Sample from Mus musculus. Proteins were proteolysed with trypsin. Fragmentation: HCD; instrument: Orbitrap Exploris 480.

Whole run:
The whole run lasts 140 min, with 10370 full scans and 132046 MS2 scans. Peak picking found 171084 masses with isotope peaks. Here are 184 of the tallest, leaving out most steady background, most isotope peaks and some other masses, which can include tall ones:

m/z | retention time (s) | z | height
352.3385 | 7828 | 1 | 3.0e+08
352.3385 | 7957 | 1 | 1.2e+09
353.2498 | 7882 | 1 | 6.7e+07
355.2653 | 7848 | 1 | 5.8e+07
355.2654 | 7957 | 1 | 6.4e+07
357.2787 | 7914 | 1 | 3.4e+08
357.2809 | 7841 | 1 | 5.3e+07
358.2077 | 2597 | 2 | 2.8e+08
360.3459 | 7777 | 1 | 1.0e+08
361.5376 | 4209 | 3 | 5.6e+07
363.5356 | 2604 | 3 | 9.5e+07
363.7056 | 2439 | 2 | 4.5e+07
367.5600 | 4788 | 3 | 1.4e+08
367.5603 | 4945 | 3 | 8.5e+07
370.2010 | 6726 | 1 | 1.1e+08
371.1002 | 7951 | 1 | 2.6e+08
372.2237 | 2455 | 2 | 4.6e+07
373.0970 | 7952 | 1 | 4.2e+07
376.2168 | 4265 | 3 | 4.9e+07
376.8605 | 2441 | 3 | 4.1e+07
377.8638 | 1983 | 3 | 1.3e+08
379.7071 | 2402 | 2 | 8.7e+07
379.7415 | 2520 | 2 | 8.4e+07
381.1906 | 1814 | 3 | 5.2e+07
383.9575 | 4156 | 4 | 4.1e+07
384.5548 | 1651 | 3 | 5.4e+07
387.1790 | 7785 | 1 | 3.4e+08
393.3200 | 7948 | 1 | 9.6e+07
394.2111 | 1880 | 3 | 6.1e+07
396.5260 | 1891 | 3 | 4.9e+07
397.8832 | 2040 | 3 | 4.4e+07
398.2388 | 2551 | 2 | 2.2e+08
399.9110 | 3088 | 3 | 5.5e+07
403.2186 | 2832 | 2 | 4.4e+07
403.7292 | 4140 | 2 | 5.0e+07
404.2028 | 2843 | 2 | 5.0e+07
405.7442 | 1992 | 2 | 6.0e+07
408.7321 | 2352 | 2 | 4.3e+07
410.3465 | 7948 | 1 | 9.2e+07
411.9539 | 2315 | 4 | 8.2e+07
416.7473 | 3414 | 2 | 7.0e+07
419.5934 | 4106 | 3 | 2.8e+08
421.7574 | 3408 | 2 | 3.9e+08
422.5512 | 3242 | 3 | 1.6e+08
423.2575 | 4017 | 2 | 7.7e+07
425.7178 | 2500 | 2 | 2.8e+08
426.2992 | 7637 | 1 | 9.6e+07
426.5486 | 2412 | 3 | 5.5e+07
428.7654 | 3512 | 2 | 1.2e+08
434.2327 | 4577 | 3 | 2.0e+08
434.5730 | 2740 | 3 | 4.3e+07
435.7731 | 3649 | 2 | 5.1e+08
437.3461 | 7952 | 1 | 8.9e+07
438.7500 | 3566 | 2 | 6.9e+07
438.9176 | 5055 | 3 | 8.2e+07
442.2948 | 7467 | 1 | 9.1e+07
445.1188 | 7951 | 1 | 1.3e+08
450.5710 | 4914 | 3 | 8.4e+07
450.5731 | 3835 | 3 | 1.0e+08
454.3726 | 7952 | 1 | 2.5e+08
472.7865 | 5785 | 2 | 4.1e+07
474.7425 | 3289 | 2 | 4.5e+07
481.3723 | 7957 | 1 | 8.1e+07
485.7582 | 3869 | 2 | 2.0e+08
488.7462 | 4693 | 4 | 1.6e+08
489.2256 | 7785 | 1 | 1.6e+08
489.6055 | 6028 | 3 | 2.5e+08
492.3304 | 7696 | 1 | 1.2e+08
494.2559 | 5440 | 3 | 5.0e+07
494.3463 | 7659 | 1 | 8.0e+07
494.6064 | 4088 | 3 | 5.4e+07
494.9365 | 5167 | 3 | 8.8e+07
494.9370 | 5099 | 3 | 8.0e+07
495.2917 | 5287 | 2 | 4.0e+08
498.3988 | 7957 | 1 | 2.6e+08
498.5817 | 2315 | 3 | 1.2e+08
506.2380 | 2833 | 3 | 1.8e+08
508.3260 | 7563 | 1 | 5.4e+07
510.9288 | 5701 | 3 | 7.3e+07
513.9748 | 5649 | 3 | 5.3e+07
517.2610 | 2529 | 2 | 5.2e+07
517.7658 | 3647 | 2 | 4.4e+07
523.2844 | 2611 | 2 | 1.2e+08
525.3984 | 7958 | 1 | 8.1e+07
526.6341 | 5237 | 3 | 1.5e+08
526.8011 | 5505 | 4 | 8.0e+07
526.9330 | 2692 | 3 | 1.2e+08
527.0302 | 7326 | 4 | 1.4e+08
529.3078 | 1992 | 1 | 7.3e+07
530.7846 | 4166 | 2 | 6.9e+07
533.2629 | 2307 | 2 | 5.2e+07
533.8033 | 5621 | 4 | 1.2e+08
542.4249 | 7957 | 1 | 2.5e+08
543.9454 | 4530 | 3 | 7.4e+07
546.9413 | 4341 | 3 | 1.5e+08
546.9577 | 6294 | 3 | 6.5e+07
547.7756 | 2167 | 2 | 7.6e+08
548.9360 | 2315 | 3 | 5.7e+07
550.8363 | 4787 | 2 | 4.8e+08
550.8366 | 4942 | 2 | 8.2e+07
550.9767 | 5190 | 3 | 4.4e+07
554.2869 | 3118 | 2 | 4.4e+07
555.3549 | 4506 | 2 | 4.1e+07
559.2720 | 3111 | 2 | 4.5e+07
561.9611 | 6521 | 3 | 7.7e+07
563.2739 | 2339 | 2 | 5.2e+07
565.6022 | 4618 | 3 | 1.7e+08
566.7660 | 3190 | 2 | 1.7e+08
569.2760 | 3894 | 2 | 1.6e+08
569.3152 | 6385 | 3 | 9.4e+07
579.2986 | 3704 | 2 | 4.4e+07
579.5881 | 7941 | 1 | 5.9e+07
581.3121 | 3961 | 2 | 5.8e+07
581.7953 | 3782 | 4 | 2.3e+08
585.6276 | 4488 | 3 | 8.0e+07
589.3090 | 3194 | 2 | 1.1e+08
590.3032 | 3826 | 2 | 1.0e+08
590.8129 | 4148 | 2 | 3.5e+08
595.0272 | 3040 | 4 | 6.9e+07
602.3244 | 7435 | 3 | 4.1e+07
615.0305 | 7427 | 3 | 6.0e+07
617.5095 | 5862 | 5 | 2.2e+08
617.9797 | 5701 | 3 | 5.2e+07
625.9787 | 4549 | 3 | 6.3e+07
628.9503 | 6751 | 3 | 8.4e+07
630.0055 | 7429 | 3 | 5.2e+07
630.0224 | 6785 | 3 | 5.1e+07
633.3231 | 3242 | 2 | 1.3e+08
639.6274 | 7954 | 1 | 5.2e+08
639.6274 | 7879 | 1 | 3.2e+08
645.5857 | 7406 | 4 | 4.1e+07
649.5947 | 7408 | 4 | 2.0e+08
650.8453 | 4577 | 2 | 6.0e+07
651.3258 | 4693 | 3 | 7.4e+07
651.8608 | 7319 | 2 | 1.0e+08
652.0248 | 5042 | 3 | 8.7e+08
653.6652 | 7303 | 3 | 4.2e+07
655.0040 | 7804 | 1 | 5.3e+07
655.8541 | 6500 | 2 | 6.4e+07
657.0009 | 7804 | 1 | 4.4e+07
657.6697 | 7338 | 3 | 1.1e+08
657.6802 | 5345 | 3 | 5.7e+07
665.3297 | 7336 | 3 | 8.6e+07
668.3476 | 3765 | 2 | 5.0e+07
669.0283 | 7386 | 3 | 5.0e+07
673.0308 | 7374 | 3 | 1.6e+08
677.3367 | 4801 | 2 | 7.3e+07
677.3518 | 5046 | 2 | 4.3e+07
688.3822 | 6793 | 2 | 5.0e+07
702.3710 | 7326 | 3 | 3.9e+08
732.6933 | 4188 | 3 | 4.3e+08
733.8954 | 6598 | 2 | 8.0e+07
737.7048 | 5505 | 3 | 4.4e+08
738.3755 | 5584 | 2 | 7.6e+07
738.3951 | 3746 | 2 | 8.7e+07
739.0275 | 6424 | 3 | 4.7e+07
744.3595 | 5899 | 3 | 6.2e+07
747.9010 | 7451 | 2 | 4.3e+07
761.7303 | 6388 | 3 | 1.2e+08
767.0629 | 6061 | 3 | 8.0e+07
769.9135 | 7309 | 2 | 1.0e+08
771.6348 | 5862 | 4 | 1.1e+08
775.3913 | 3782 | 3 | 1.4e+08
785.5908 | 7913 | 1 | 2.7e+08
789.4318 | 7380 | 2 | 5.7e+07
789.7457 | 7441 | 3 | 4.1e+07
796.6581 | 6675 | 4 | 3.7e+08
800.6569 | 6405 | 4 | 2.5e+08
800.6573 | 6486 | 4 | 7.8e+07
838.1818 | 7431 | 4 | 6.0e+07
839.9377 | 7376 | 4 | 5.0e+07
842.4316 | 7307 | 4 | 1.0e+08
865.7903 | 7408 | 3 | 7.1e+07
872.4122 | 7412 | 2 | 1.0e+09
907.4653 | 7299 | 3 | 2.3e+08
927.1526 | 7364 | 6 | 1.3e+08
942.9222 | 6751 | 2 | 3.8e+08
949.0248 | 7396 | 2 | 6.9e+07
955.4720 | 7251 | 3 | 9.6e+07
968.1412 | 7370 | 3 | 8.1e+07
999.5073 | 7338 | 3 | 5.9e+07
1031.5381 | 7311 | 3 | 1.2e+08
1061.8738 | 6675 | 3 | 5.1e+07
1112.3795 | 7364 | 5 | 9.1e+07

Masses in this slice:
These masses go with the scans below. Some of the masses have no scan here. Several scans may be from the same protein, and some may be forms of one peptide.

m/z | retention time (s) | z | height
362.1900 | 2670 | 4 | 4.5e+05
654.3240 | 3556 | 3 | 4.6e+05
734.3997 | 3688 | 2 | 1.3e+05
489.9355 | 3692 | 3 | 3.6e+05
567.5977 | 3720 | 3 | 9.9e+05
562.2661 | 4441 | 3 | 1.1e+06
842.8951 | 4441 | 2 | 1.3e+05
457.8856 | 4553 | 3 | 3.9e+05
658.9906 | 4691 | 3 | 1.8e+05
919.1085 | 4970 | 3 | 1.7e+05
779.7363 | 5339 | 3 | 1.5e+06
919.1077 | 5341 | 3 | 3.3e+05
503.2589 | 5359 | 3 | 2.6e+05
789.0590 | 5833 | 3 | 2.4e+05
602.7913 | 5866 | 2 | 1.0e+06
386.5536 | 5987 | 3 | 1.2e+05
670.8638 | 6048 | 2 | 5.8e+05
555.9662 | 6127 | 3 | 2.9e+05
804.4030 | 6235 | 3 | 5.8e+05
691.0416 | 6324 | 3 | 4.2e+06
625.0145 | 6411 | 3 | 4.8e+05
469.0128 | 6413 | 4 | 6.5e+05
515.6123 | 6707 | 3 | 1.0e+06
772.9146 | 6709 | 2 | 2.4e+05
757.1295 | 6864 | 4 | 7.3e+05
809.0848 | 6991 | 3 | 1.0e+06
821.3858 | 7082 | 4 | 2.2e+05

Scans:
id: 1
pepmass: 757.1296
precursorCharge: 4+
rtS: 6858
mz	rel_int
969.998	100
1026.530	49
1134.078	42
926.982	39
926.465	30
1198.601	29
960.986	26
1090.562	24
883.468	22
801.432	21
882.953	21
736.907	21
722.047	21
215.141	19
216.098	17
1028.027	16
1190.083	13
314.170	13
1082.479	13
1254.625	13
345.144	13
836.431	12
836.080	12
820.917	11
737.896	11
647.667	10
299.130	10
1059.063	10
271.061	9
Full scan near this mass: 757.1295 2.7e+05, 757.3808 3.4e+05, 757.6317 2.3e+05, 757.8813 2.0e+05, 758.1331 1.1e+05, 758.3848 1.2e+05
Peak identities: 736.91 = y12++ | 801.43 = y13++ +E | 882.95 = y14++ +Y | 926.47 = y15++ +S | 970.00 = y16++ +S | 1026.53 = y17++ +I | 1090.56 = y18++ +Q | 1134.08 = y19++ +S | 1198.60 = y20++ +E | 314.17 = b3 +AEI | 960.99 = y16-H2O++ | 1190.08 = y20-NH3++ | 216.10 = SQ internal
Possible peptides:
  AEITSQESQISSYEEELLKAREELSR (90%)
Source protein: Epidermal growth factor receptor substrate 15 (Eps15, P42567)

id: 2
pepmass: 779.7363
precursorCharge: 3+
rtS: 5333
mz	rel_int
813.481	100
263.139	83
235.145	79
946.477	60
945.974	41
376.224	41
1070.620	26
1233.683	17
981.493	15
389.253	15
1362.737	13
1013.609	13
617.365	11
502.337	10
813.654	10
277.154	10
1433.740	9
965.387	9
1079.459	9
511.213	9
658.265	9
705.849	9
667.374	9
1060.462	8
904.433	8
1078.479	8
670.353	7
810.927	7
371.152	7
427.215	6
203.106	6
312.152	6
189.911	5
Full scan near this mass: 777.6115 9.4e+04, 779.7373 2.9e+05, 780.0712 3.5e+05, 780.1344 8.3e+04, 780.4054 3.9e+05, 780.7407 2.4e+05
Peak identities: 389.25 = y3 +NKK | 502.34 = y4 +I | 617.37 = y5 +D | 813.48 = y7 +PV | 1013.61 = y9 +SI | 1070.62 = y10 +G | 1233.68 = y11 +Y | 1362.74 = y12 +E | 1433.74 = y13 +A | 945.97 = y18++ | 981.49 = y19++ +A | 263.14 = b2 +VY | 376.22 = b3 +L | 904.43 = b9 | 235.15 = a2 | 277.15 = YL internal | 667.37 = PVDINK internal | 946.48 = y18++ M+1
Possible peptides:
  VYLAPDGTSAEYGSIPVDINKK (99%)
Source protein: Plexin-B2 (Plxnb2, B2RXS4)

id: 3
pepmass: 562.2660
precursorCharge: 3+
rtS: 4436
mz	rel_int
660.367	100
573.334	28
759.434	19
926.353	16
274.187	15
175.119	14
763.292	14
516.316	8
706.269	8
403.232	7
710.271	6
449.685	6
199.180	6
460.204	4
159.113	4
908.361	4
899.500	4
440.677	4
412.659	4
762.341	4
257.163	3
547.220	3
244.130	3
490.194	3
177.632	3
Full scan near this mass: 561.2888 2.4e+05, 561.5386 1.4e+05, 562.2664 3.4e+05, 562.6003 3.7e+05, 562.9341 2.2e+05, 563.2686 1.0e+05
Peak identities: 175.12 = y1 +R | 274.19 = y2 +V | 403.23 = y3 +E | 516.32 = y4 +L | 573.33 = y5 +G | 660.37 = y6 +S | 759.43 = y7 +V | 460.20 = b4 | 706.27 = b6 +MD | 763.29 = b7 +G | 926.35 = b8 +Y | 257.16 = y2-NH3 | 244.13 = DK internal | 490.19 = DKDM internal
Possible peptides:
  TDKDMDGYVSGLEVR (99%)
Source protein: Epidermal growth factor receptor substrate 15 (Eps15, P42567)

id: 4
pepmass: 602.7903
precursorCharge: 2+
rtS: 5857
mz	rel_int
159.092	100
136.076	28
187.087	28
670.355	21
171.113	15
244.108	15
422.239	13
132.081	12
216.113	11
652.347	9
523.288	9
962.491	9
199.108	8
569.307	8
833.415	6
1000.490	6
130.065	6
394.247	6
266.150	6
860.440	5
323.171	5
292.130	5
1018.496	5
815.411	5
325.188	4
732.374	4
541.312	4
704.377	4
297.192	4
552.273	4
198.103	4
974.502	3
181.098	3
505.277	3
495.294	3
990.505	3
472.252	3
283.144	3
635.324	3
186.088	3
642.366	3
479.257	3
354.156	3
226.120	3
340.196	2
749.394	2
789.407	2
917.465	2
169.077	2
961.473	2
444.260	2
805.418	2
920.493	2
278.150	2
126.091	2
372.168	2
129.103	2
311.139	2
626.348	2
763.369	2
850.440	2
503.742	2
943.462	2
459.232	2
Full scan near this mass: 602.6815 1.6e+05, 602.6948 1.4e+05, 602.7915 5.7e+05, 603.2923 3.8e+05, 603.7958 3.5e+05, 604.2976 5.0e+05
Peak identities: 670.36 = y7 | 833.42 = y8 +Y | 961.47 = y9 +Q | 1018.50 = y10 +G | 244.11 = b2 +WG | 372.17 = b3 +Q | 171.11 = y2-H2O | 652.35 = y7-H2O | 815.41 = y8-H2O | 943.46 = y9-H2O | 1000.49 = y10-H2O | 354.16 = b3-H2O | 216.11 = a2 | 186.09 = GQ internal | 292.13 = QY internal | 136.08 = imm Y | 159.09 = imm W
Possible peptides:
  WGQYHTSVGGL (70%)
  another sequence or form (30%)
Source protein: Mannosyl-oligosaccharide 1,2-alpha-mannosidase IB (Man1a2, P39098), if the peptide is right

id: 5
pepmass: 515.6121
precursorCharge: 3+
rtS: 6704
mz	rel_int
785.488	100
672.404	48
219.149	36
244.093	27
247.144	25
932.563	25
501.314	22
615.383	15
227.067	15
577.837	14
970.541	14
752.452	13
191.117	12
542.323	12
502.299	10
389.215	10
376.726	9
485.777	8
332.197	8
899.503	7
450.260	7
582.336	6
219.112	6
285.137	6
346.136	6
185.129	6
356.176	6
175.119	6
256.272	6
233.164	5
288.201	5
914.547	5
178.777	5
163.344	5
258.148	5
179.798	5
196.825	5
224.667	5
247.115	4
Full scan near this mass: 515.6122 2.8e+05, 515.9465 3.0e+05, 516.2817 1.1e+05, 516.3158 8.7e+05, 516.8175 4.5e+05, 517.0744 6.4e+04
Peak identities: 389.22 = y3 +NQK | 502.30 = y4 +I | 615.38 = y5 +L | 752.45 = y6 +H | 376.73 = y6++ | 899.50 = y7 +F | 450.26 = y7++ | 970.54 = y8 +A | 485.78 = y8++ | 542.32 = y9++ +L | 577.84 = y10++ +A | 244.09 = b2 +DQ | 258.15 = y2-NH3 | 227.07 = b2-NH3 | 332.20 = FAL internal
Possible peptides:
  DQFALAFHLINQK (99%)
Source protein: Epidermal growth factor receptor substrate 15 (Eps15, P42567)

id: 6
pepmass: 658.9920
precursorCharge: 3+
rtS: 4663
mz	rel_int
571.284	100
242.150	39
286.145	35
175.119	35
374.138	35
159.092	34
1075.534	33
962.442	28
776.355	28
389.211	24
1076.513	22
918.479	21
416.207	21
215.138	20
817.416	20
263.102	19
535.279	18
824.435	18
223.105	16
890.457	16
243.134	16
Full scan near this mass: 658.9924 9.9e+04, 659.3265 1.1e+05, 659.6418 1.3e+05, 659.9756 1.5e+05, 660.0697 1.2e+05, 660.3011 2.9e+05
Peak identities: 175.12 = y1 +R | 571.28 = y5 | 416.21 = y7++ +M(+15.99)I | 286.15 = b3 +GID | 817.42 = b8 | 918.48 = b9 +T | 374.14 = PEM(+15.99) internal
Possible peptides:
  GIDPPHSLTPEM(+15.99)IPPSDR (90%)
Source protein: Epidermal growth factor receptor substrate 15 (Eps15, P42567)

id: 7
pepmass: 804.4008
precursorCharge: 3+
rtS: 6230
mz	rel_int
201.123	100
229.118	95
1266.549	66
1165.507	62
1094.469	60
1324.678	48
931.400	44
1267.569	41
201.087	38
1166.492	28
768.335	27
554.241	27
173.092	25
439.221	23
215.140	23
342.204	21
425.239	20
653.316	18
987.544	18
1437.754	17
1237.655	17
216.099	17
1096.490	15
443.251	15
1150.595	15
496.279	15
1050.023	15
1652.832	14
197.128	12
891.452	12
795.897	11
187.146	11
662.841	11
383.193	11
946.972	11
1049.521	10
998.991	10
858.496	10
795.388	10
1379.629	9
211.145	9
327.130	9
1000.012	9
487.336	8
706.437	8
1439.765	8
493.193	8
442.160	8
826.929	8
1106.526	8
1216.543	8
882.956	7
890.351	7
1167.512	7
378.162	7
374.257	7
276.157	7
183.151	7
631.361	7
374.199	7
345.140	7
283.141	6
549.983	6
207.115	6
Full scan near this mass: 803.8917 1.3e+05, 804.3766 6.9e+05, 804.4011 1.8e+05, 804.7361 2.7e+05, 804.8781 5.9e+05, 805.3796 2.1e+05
Compared with scan 1, the neutral mass is about 614.31 Da lighter. Moved by the same mass, divided by the ion's charge: scan 1's y16++ to 662.84 (y11++ here), y19++ to 826.93 (y14++ here), y20++ to 891.45 (y15++ here).
Peak identities: 374.26 = y3 +KAR | 487.34 = y4 +L | 858.50 = y7 +EEL | 987.54 = y8 +E | 1150.60 = y9 +Y | 1237.66 = y10 +S | 1324.68 = y11 +S | 662.84 = y11++ | 1437.75 = y12 +I | 1652.83 = y14 +SQ | 826.93 = y14++ | 891.45 = y15++ +E | 998.99 = y17++ +SQ | 1049.52 = y18++ +T | 201.09 = b2 +AE | 946.97 = y16-NH3++ | 173.09 = a2 | 327.13 = SQE-H2O internal | 345.14 = SQE internal | 1050.02 = y18++ M+1
Possible peptides:
  AEITSQESQISSYEEELLKAR (99%)
Source protein: Epidermal growth factor receptor substrate 15 (Eps15, P42567)
Probably mixed in: DLLTAYYDVDYEK (2+), giving 229.12 = b2 | 276.16 = y2 | 342.20 = b3 | 439.22 = y3 | 443.25 = b4 | 653.32 = y5 | 931.40 = y7 | 1094.47 = y8 | 1165.51 = y9 | 1266.55 = y10

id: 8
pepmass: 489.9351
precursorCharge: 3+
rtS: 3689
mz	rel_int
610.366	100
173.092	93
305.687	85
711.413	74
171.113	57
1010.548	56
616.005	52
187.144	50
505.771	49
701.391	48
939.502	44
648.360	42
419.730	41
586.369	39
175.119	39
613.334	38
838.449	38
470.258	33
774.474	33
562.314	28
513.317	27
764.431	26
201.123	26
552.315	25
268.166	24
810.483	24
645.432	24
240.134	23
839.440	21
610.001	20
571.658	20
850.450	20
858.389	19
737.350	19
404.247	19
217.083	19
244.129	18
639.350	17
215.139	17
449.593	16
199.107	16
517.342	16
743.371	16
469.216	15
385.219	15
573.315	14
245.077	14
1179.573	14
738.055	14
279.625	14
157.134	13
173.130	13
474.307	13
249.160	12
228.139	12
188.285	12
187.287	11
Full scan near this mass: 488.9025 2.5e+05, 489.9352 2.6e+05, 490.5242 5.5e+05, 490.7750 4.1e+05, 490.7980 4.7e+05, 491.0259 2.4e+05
Peak identities: 175.12 = y1 +R | 586.37 = y5 | 701.39 = y6 +D | 838.45 = y7 +H | 419.73 = y7++ | 939.50 = y8 +T | 470.26 = y8++ | 1010.55 = y9 +A | 505.77 = y9++ | 562.31 = y10++ +I | 648.36 = y12++ +AT | 173.09 = b2 +TA | 244.13 = b3 +A | 639.35 = y12-H2O++
Possible peptides:
  TAATIATHDLQAVR (99%)
Source protein: Leucine-rich repeat-containing protein 47 (Lrrc47, Q505F5)

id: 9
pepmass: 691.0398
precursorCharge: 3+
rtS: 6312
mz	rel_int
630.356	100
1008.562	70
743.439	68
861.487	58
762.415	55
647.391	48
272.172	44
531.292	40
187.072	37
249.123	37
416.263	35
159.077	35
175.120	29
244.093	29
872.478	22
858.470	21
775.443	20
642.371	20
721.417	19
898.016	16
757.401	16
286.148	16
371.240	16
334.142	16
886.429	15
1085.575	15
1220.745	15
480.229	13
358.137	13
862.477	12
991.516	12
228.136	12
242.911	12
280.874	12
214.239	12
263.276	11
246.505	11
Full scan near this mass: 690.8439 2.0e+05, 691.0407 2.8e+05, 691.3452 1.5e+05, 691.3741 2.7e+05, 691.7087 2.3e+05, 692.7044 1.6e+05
Peak identities: 175.12 = y1 +R | 416.26 = y3 +LQ | 531.29 = y4 +D | 630.36 = y5 +V | 743.44 = y6 +I | 872.48 = y7 +E | 159.08 = b2 +SA | 642.37 = b6 | 757.40 = b7 +D | 858.47 = b8 +T | 1085.58 = b10 +LN | 286.15 = y2-NH3 | 762.42 = b14-NH3++ | 228.14 = LN internal | 244.09 = NE internal | 358.14 = NNE internal
Possible peptides:
  SAIKELDTLNNEIVDLQR (99%)
Source protein: Epidermal growth factor receptor substrate 15 (Eps15, P42567)

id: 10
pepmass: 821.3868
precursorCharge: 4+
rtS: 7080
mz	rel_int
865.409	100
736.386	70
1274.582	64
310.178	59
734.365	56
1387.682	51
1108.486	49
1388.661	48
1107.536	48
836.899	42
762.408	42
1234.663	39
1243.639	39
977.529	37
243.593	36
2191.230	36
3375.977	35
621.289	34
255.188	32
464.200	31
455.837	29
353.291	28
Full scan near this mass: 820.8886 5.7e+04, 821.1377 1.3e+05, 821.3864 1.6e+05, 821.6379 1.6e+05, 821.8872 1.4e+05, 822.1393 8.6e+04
Peak identities: 310.18 = y2 +YK | 736.39 = y6 | 977.53 = y9 +AGI | 1243.64 = y11 +HE | 836.90 = y15++ | 621.29 = b5 | 734.37 = b6 +L | 865.41 = b7 +M | 1107.54 = b9 +IE
Possible peptides:
  KEFTDLMIEMEDQTNDVHEAGIPTLDYK (90%)
Source protein: Plexin-B2 (Plxnb2, B2RXS4)

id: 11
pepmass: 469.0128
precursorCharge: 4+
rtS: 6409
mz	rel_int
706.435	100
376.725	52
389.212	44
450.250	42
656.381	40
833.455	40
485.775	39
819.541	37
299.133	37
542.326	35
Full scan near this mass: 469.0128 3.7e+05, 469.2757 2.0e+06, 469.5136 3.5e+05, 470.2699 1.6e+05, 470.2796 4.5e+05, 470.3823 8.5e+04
Against scan 5, this peptide measures about 328.21 Da heavier. The peaks in common include scan 5's y3, y6++, y7++, y8++ and y9++.
Peak identities: 389.21 = y3 +NQK | 376.73 = y6++ +HLI | 450.25 = y7++ +F | 485.78 = y8++ +A | 542.33 = y9++ +L
Possible peptides:
  LSKDQFALAFHLINQK (90%)
Source protein: Epidermal growth factor receptor substrate 15 (Eps15, P42567)

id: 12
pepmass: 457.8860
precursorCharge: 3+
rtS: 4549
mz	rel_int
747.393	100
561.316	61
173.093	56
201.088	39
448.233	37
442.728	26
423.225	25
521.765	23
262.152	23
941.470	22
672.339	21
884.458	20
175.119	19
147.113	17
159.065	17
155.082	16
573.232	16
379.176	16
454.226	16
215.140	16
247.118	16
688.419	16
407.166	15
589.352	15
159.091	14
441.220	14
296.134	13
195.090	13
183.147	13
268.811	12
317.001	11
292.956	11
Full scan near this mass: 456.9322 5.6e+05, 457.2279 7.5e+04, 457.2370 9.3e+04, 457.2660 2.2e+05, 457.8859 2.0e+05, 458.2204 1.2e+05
Peak identities: 175.12 = y1 +R | 262.15 = y2 +S | 448.23 = y3 +W | 561.32 = y4 +L | 747.39 = y5 +W | 884.46 = y6 +H | 442.73 = y6++ | 941.47 = y7 +G | 521.77 = y8++ +T | 201.09 = b2 +AE | 173.09 = a2 | 195.09 = GH internal | 296.13 = TGH internal | 159.09 = imm W
Possible peptides:
  AEETGHWLWSR (99%)
Source protein: Plexin-B2 (Plxnb2, B2RXS4)

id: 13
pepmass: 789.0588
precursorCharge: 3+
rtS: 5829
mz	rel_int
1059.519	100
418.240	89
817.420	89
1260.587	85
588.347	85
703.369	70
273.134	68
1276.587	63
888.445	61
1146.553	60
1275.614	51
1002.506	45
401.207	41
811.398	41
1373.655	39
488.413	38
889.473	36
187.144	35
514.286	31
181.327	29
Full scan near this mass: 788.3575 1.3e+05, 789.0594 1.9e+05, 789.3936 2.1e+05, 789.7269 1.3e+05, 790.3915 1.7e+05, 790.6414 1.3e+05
Peak identities: 418.24 = y4 | 588.35 = y6 +AV | 703.37 = y7 +D | 817.42 = y8 +N | 888.45 = y9 +A | 1002.51 = y10 +N | 1059.52 = y11 +G | 1146.55 = y12 +S | 1260.59 = y13 +N | 1373.66 = y14 +L | 514.29 = b5 | 401.21 = y4-NH3 | 187.14 = a2
Possible peptides:
  LTEAVVTDYLNSGNANDAVSGVR (99%)
Source protein: Eukaryotic translation initiation factor 4 gamma 2 (Eif4g2, Q62448)

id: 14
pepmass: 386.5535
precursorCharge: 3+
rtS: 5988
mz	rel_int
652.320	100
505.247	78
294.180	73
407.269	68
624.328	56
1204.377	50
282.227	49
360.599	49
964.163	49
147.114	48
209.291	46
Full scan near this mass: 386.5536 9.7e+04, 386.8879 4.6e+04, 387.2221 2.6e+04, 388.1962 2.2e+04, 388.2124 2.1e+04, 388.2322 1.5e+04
Peak identities: 147.11 = y1 +K | 294.18 = y2 +F | 407.27 = y3 +L | 505.25 = b5 | 652.32 = b6 +F | 624.33 = a6
Possible peptides:
  SRGFGFVLFK (99%)
Source protein: Heterogeneous nuclear ribonucleoprotein D0 (Hnrnpd, Q60668) (or a close relative)

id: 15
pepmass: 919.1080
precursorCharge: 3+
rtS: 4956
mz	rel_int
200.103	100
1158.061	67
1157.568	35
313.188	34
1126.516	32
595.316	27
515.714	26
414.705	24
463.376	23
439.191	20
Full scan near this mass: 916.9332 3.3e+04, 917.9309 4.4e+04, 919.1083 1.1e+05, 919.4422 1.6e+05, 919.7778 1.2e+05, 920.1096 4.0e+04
Peak identities: 1157.57 = y19++ | 200.10 = b2 +AQ | 313.19 = b3 +L | 1158.06 = y19++ M+1
Possible peptides:
  AQLEPLQQHLQESQQEISSM(+15.99)QMR (30%)
  AQLEPLQQHLQESQQEISSMQM(+15.99)R (30%)
  another sequence or form (40%)
Same sequence; the site is what is uncertain.
Source protein: Epidermal growth factor receptor substrate 15 (Eps15, P42567), if the peptide is right

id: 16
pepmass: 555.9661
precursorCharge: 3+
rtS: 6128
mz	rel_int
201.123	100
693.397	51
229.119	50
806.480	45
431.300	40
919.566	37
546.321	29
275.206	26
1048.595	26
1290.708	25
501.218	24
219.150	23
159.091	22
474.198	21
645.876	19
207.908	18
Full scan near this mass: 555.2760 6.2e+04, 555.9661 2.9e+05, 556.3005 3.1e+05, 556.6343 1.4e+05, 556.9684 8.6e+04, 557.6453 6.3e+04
Peak identities: 275.21 = y2 +KK | 431.30 = y4 +GV | 546.32 = y5 +D | 693.40 = y6 +F | 806.48 = y7 +L | 919.57 = y8 +L | 1048.60 = y9 +E | 1290.71 = y13 | 229.12 = b2 +VE | 201.12 = a2
Possible peptides:
  VEFGGGAELLFDGVKK (99%)
Source protein: Ubiquitin-related modifier 1 (Urm1, Q9D2P4)

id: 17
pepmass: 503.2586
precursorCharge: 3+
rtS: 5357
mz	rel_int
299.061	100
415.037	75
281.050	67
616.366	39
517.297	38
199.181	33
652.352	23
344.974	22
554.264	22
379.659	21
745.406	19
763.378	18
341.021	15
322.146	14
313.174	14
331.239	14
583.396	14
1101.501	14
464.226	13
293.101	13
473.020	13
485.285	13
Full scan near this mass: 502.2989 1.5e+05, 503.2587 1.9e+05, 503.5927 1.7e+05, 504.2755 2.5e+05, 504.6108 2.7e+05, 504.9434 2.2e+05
Peak identities: none
Possible peptides: none found

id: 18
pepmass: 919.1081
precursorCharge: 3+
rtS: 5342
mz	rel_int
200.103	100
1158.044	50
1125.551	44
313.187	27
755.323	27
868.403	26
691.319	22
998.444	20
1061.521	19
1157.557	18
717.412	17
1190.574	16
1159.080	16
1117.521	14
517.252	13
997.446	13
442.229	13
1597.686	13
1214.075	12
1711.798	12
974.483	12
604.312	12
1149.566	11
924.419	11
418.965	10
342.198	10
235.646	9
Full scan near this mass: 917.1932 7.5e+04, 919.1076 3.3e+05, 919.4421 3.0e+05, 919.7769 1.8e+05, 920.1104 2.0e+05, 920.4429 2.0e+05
Peak identities: 755.32 = y6 | 868.40 = y7 +I | 997.45 = y8 +E | 1597.69 = y13 | 924.42 = y15++ +HL | 1157.56 = y19++ | 200.10 = b2 +AQ | 313.19 = b3 +L | 442.23 = b4 +E | 691.32 = y6-CH4SO | 1125.55 = y19-CH4SO++
Possible peptides:
  AQLEPLQQHLQESQQEISSM(+15.99)QMR (50%)
  AQLEPLQQHLQESQQEISSMQM(+15.99)R (40%)
Same sequence; the site is what is uncertain.
Source protein: Epidermal growth factor receptor substrate 15 (Eps15, P42567)

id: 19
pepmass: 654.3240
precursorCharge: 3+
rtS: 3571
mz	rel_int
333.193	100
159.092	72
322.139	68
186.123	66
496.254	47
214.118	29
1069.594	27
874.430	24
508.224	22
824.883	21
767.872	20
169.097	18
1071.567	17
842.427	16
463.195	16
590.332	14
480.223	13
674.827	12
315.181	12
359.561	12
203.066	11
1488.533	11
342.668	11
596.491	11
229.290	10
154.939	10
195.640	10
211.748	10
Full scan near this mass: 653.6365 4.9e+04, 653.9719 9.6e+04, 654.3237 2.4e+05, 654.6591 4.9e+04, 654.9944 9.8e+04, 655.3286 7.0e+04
Peak identities: 842.43 = y7 | 674.83 = y11++ | 767.87 = y13++ +SV | 824.88 = y14++ +N | 874.43 = y15++ +V | 214.12 = b2 +NV | 496.25 = b5-H2O | 186.12 = a2
Possible peptides:
  NVVNSVDYVEHAKEETK (90%)
Source protein: Syntaxin-2 (Stx2, Q80W45)

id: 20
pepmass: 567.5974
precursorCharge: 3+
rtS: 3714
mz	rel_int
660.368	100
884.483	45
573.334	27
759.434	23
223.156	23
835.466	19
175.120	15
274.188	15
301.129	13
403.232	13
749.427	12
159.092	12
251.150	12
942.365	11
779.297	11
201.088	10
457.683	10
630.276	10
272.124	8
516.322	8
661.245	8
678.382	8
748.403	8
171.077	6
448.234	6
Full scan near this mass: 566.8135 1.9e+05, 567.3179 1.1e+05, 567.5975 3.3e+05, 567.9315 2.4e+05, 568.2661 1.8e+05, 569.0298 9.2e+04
Against scan 3, this peptide measures about 15.99 Da heavier. Recurring here: that scan's y1, y2, y3, y4, y5, y6 and y7. Shifted by that mass: scan 3's b7 to 779.30, b8 to 942.37.
Peak identities: 175.12 = y1 +R | 274.19 = y2 +V | 403.23 = y3 +E | 516.32 = y4 +L | 573.33 = y5 +G | 660.37 = y6 +S | 759.43 = y7 +V | 779.30 = b7 | 942.37 = b8 +Y
Possible peptides:
  TDKDM(+15.99)DGYVSGLEVR (99%)
Source protein: Epidermal growth factor receptor substrate 15 (Eps15, P42567)

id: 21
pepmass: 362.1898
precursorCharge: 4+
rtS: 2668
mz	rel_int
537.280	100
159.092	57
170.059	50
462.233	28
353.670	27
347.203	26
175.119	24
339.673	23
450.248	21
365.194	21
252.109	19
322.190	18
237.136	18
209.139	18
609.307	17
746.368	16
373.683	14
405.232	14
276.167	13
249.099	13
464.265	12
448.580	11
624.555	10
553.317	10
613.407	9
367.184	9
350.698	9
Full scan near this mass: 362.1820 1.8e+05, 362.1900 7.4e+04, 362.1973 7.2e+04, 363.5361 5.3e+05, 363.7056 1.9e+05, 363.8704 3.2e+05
Peak identities: 175.12 = y1 +R | 276.17 = y2 +T | 347.20 = y3 +A | 462.23 = y4 +D | 609.31 = y5 +F | 746.37 = y6 +H | 373.68 = y6++ | 252.11 = b2 +HN | 365.19 = b3 +I | 464.27 = b4 +V | 350.70 = b6++ +HV | 367.18 = b9+++ +HFD
Possible peptides:
  HNIVHVHFDATR (99%)
Source protein: WD repeat and FYVE domain-containing protein 2 (Wdfy2, Q8BUB4)

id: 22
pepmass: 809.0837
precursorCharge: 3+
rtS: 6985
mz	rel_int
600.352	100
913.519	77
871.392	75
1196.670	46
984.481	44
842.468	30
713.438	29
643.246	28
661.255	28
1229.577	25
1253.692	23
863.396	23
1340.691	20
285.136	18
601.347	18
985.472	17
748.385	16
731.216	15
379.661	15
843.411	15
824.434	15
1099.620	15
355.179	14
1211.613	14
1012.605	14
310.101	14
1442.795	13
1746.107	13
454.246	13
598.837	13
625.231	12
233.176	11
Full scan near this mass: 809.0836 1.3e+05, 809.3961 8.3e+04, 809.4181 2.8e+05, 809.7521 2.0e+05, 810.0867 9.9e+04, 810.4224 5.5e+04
Peak identities: 600.35 = y5 | 713.44 = y6 +L | 842.47 = y7 +E | 913.52 = y8 +A | 1099.62 = y10 +SV | 1196.67 = y11 +P | 598.84 = y11++ | 1253.69 = y12 +G | 285.14 = b2 +FH | 661.26 = b6 | 379.66 = b7++ +P | 871.39 = b8 +L | 984.48 = b9 +L | 1229.58 = b12 +TSG | 643.25 = b6-H2O | 355.18 = PWA internal | 454.25 = PWAV internal
Possible peptides:
  FHDSSSPLLTSGPSVAELPWAVK (99%)
Source protein: Epidermal growth factor receptor substrate 15 (Eps15, P42567)

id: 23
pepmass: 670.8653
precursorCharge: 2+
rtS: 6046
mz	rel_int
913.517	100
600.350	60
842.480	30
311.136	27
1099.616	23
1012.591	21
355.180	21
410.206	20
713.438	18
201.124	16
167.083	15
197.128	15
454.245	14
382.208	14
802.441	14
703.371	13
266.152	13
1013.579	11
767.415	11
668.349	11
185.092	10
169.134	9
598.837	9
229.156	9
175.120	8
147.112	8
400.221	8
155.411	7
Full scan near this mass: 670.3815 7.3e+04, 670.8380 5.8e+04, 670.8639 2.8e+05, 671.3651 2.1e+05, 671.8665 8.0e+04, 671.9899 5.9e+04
Relative to scan 22, the neutral mass is about 1084.51 Da lighter. Shared peaks include scan 22's y5, y6, y7, y8, y10 and y11++.
Peak identities: 147.11 = y1 +K | 600.35 = y5 | 713.44 = y6 +L | 842.48 = y7 +E | 913.52 = y8 +A | 1012.59 = y9 +V | 1099.62 = y10 +S | 598.84 = y11++ +P | 229.16 = y2-NH3 | 311.14 = b4-H2O | 410.21 = b5-H2O | 167.08 = PS-H2O internal | 185.09 = PS internal | 355.18 = PWA internal | 454.25 = PWAV internal
Possible peptides:
  SGPSVAELPWAVK (99%)
Source protein: Epidermal growth factor receptor substrate 15 (Eps15, P42567)

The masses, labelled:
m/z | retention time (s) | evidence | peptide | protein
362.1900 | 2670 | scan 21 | HNIVHVHFDATR | Wdfy2
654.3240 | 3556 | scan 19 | NVVNSVDYVEHAKEETK | Stx2
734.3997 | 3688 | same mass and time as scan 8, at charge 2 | TAATIATHDLQAVR | Lrrc47
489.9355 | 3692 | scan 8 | TAATIATHDLQAVR | Lrrc47
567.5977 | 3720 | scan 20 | TDKDM(+15.99)DGYVSGLEVR | Eps15
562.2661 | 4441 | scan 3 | TDKDMDGYVSGLEVR | Eps15
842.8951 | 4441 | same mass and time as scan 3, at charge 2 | TDKDMDGYVSGLEVR | Eps15
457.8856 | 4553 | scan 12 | AEETGHWLWSR | Plxnb2
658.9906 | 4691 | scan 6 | GIDPPHSLTPEM(+15.99)IPPSDR | Eps15
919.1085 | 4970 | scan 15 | AQLEPLQQHLQESQQEISSM(+15.99)QMR (only a guess) | Eps15, if the peptide is right
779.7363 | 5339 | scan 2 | VYLAPDGTSAEYGSIPVDINKK | Plxnb2
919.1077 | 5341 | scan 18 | AQLEPLQQHLQESQQEISSM(+15.99)QMR (site uncertain) | Eps15
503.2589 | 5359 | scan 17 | unassigned | -
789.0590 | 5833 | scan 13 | LTEAVVTDYLNSGNANDAVSGVR | Eif4g2
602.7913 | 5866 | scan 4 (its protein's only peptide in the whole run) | WGQYHTSVGGL (uncertain) | Man1a2, if the peptide is right (rests on one peptide)
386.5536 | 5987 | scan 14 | SRGFGFVLFK | Hnrnpd (or a close relative)
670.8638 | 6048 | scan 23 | SGPSVAELPWAVK | Eps15
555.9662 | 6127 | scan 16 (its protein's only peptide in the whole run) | VEFGGGAELLFDGVKK | Urm1 (rests on one peptide)
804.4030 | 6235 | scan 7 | AEITSQESQISSYEEELLKAR | Eps15
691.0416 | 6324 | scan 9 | SAIKELDTLNNEIVDLQR | Eps15
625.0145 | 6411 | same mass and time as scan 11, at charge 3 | LSKDQFALAFHLINQK | Eps15
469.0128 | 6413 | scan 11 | LSKDQFALAFHLINQK | Eps15
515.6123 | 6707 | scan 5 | DQFALAFHLINQK | Eps15
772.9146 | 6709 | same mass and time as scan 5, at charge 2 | DQFALAFHLINQK | Eps15
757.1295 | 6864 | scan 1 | AEITSQESQISSYEEELLKAREELSR | Eps15
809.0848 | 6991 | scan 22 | FHDSSSPLLTSGPSVAELPWAVK | Eps15
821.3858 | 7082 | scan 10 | KEFTDLMIEMEDQTNDVHEAGIPTLDYK | Plxnb2

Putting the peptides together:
- Scans 1, 3, 5, 6, 7, 9, 11, 18, 20, 22 and 23: 10 peptides of Epidermal growth factor receptor substrate 15 (Eps15, P42567). These scans cover residues 103-125, 235-249, 277-292, 296-313, 330-347, 431-456 and 473-495 of its 897 residues. Scan 15 may belong here too.
- Scans 2, 10 and 12: 3 peptides of Plexin-B2 (Plxnb2, B2RXS4). These scans cover residues 420-441, 506-516 and 1255-1282 of its 1842 residues.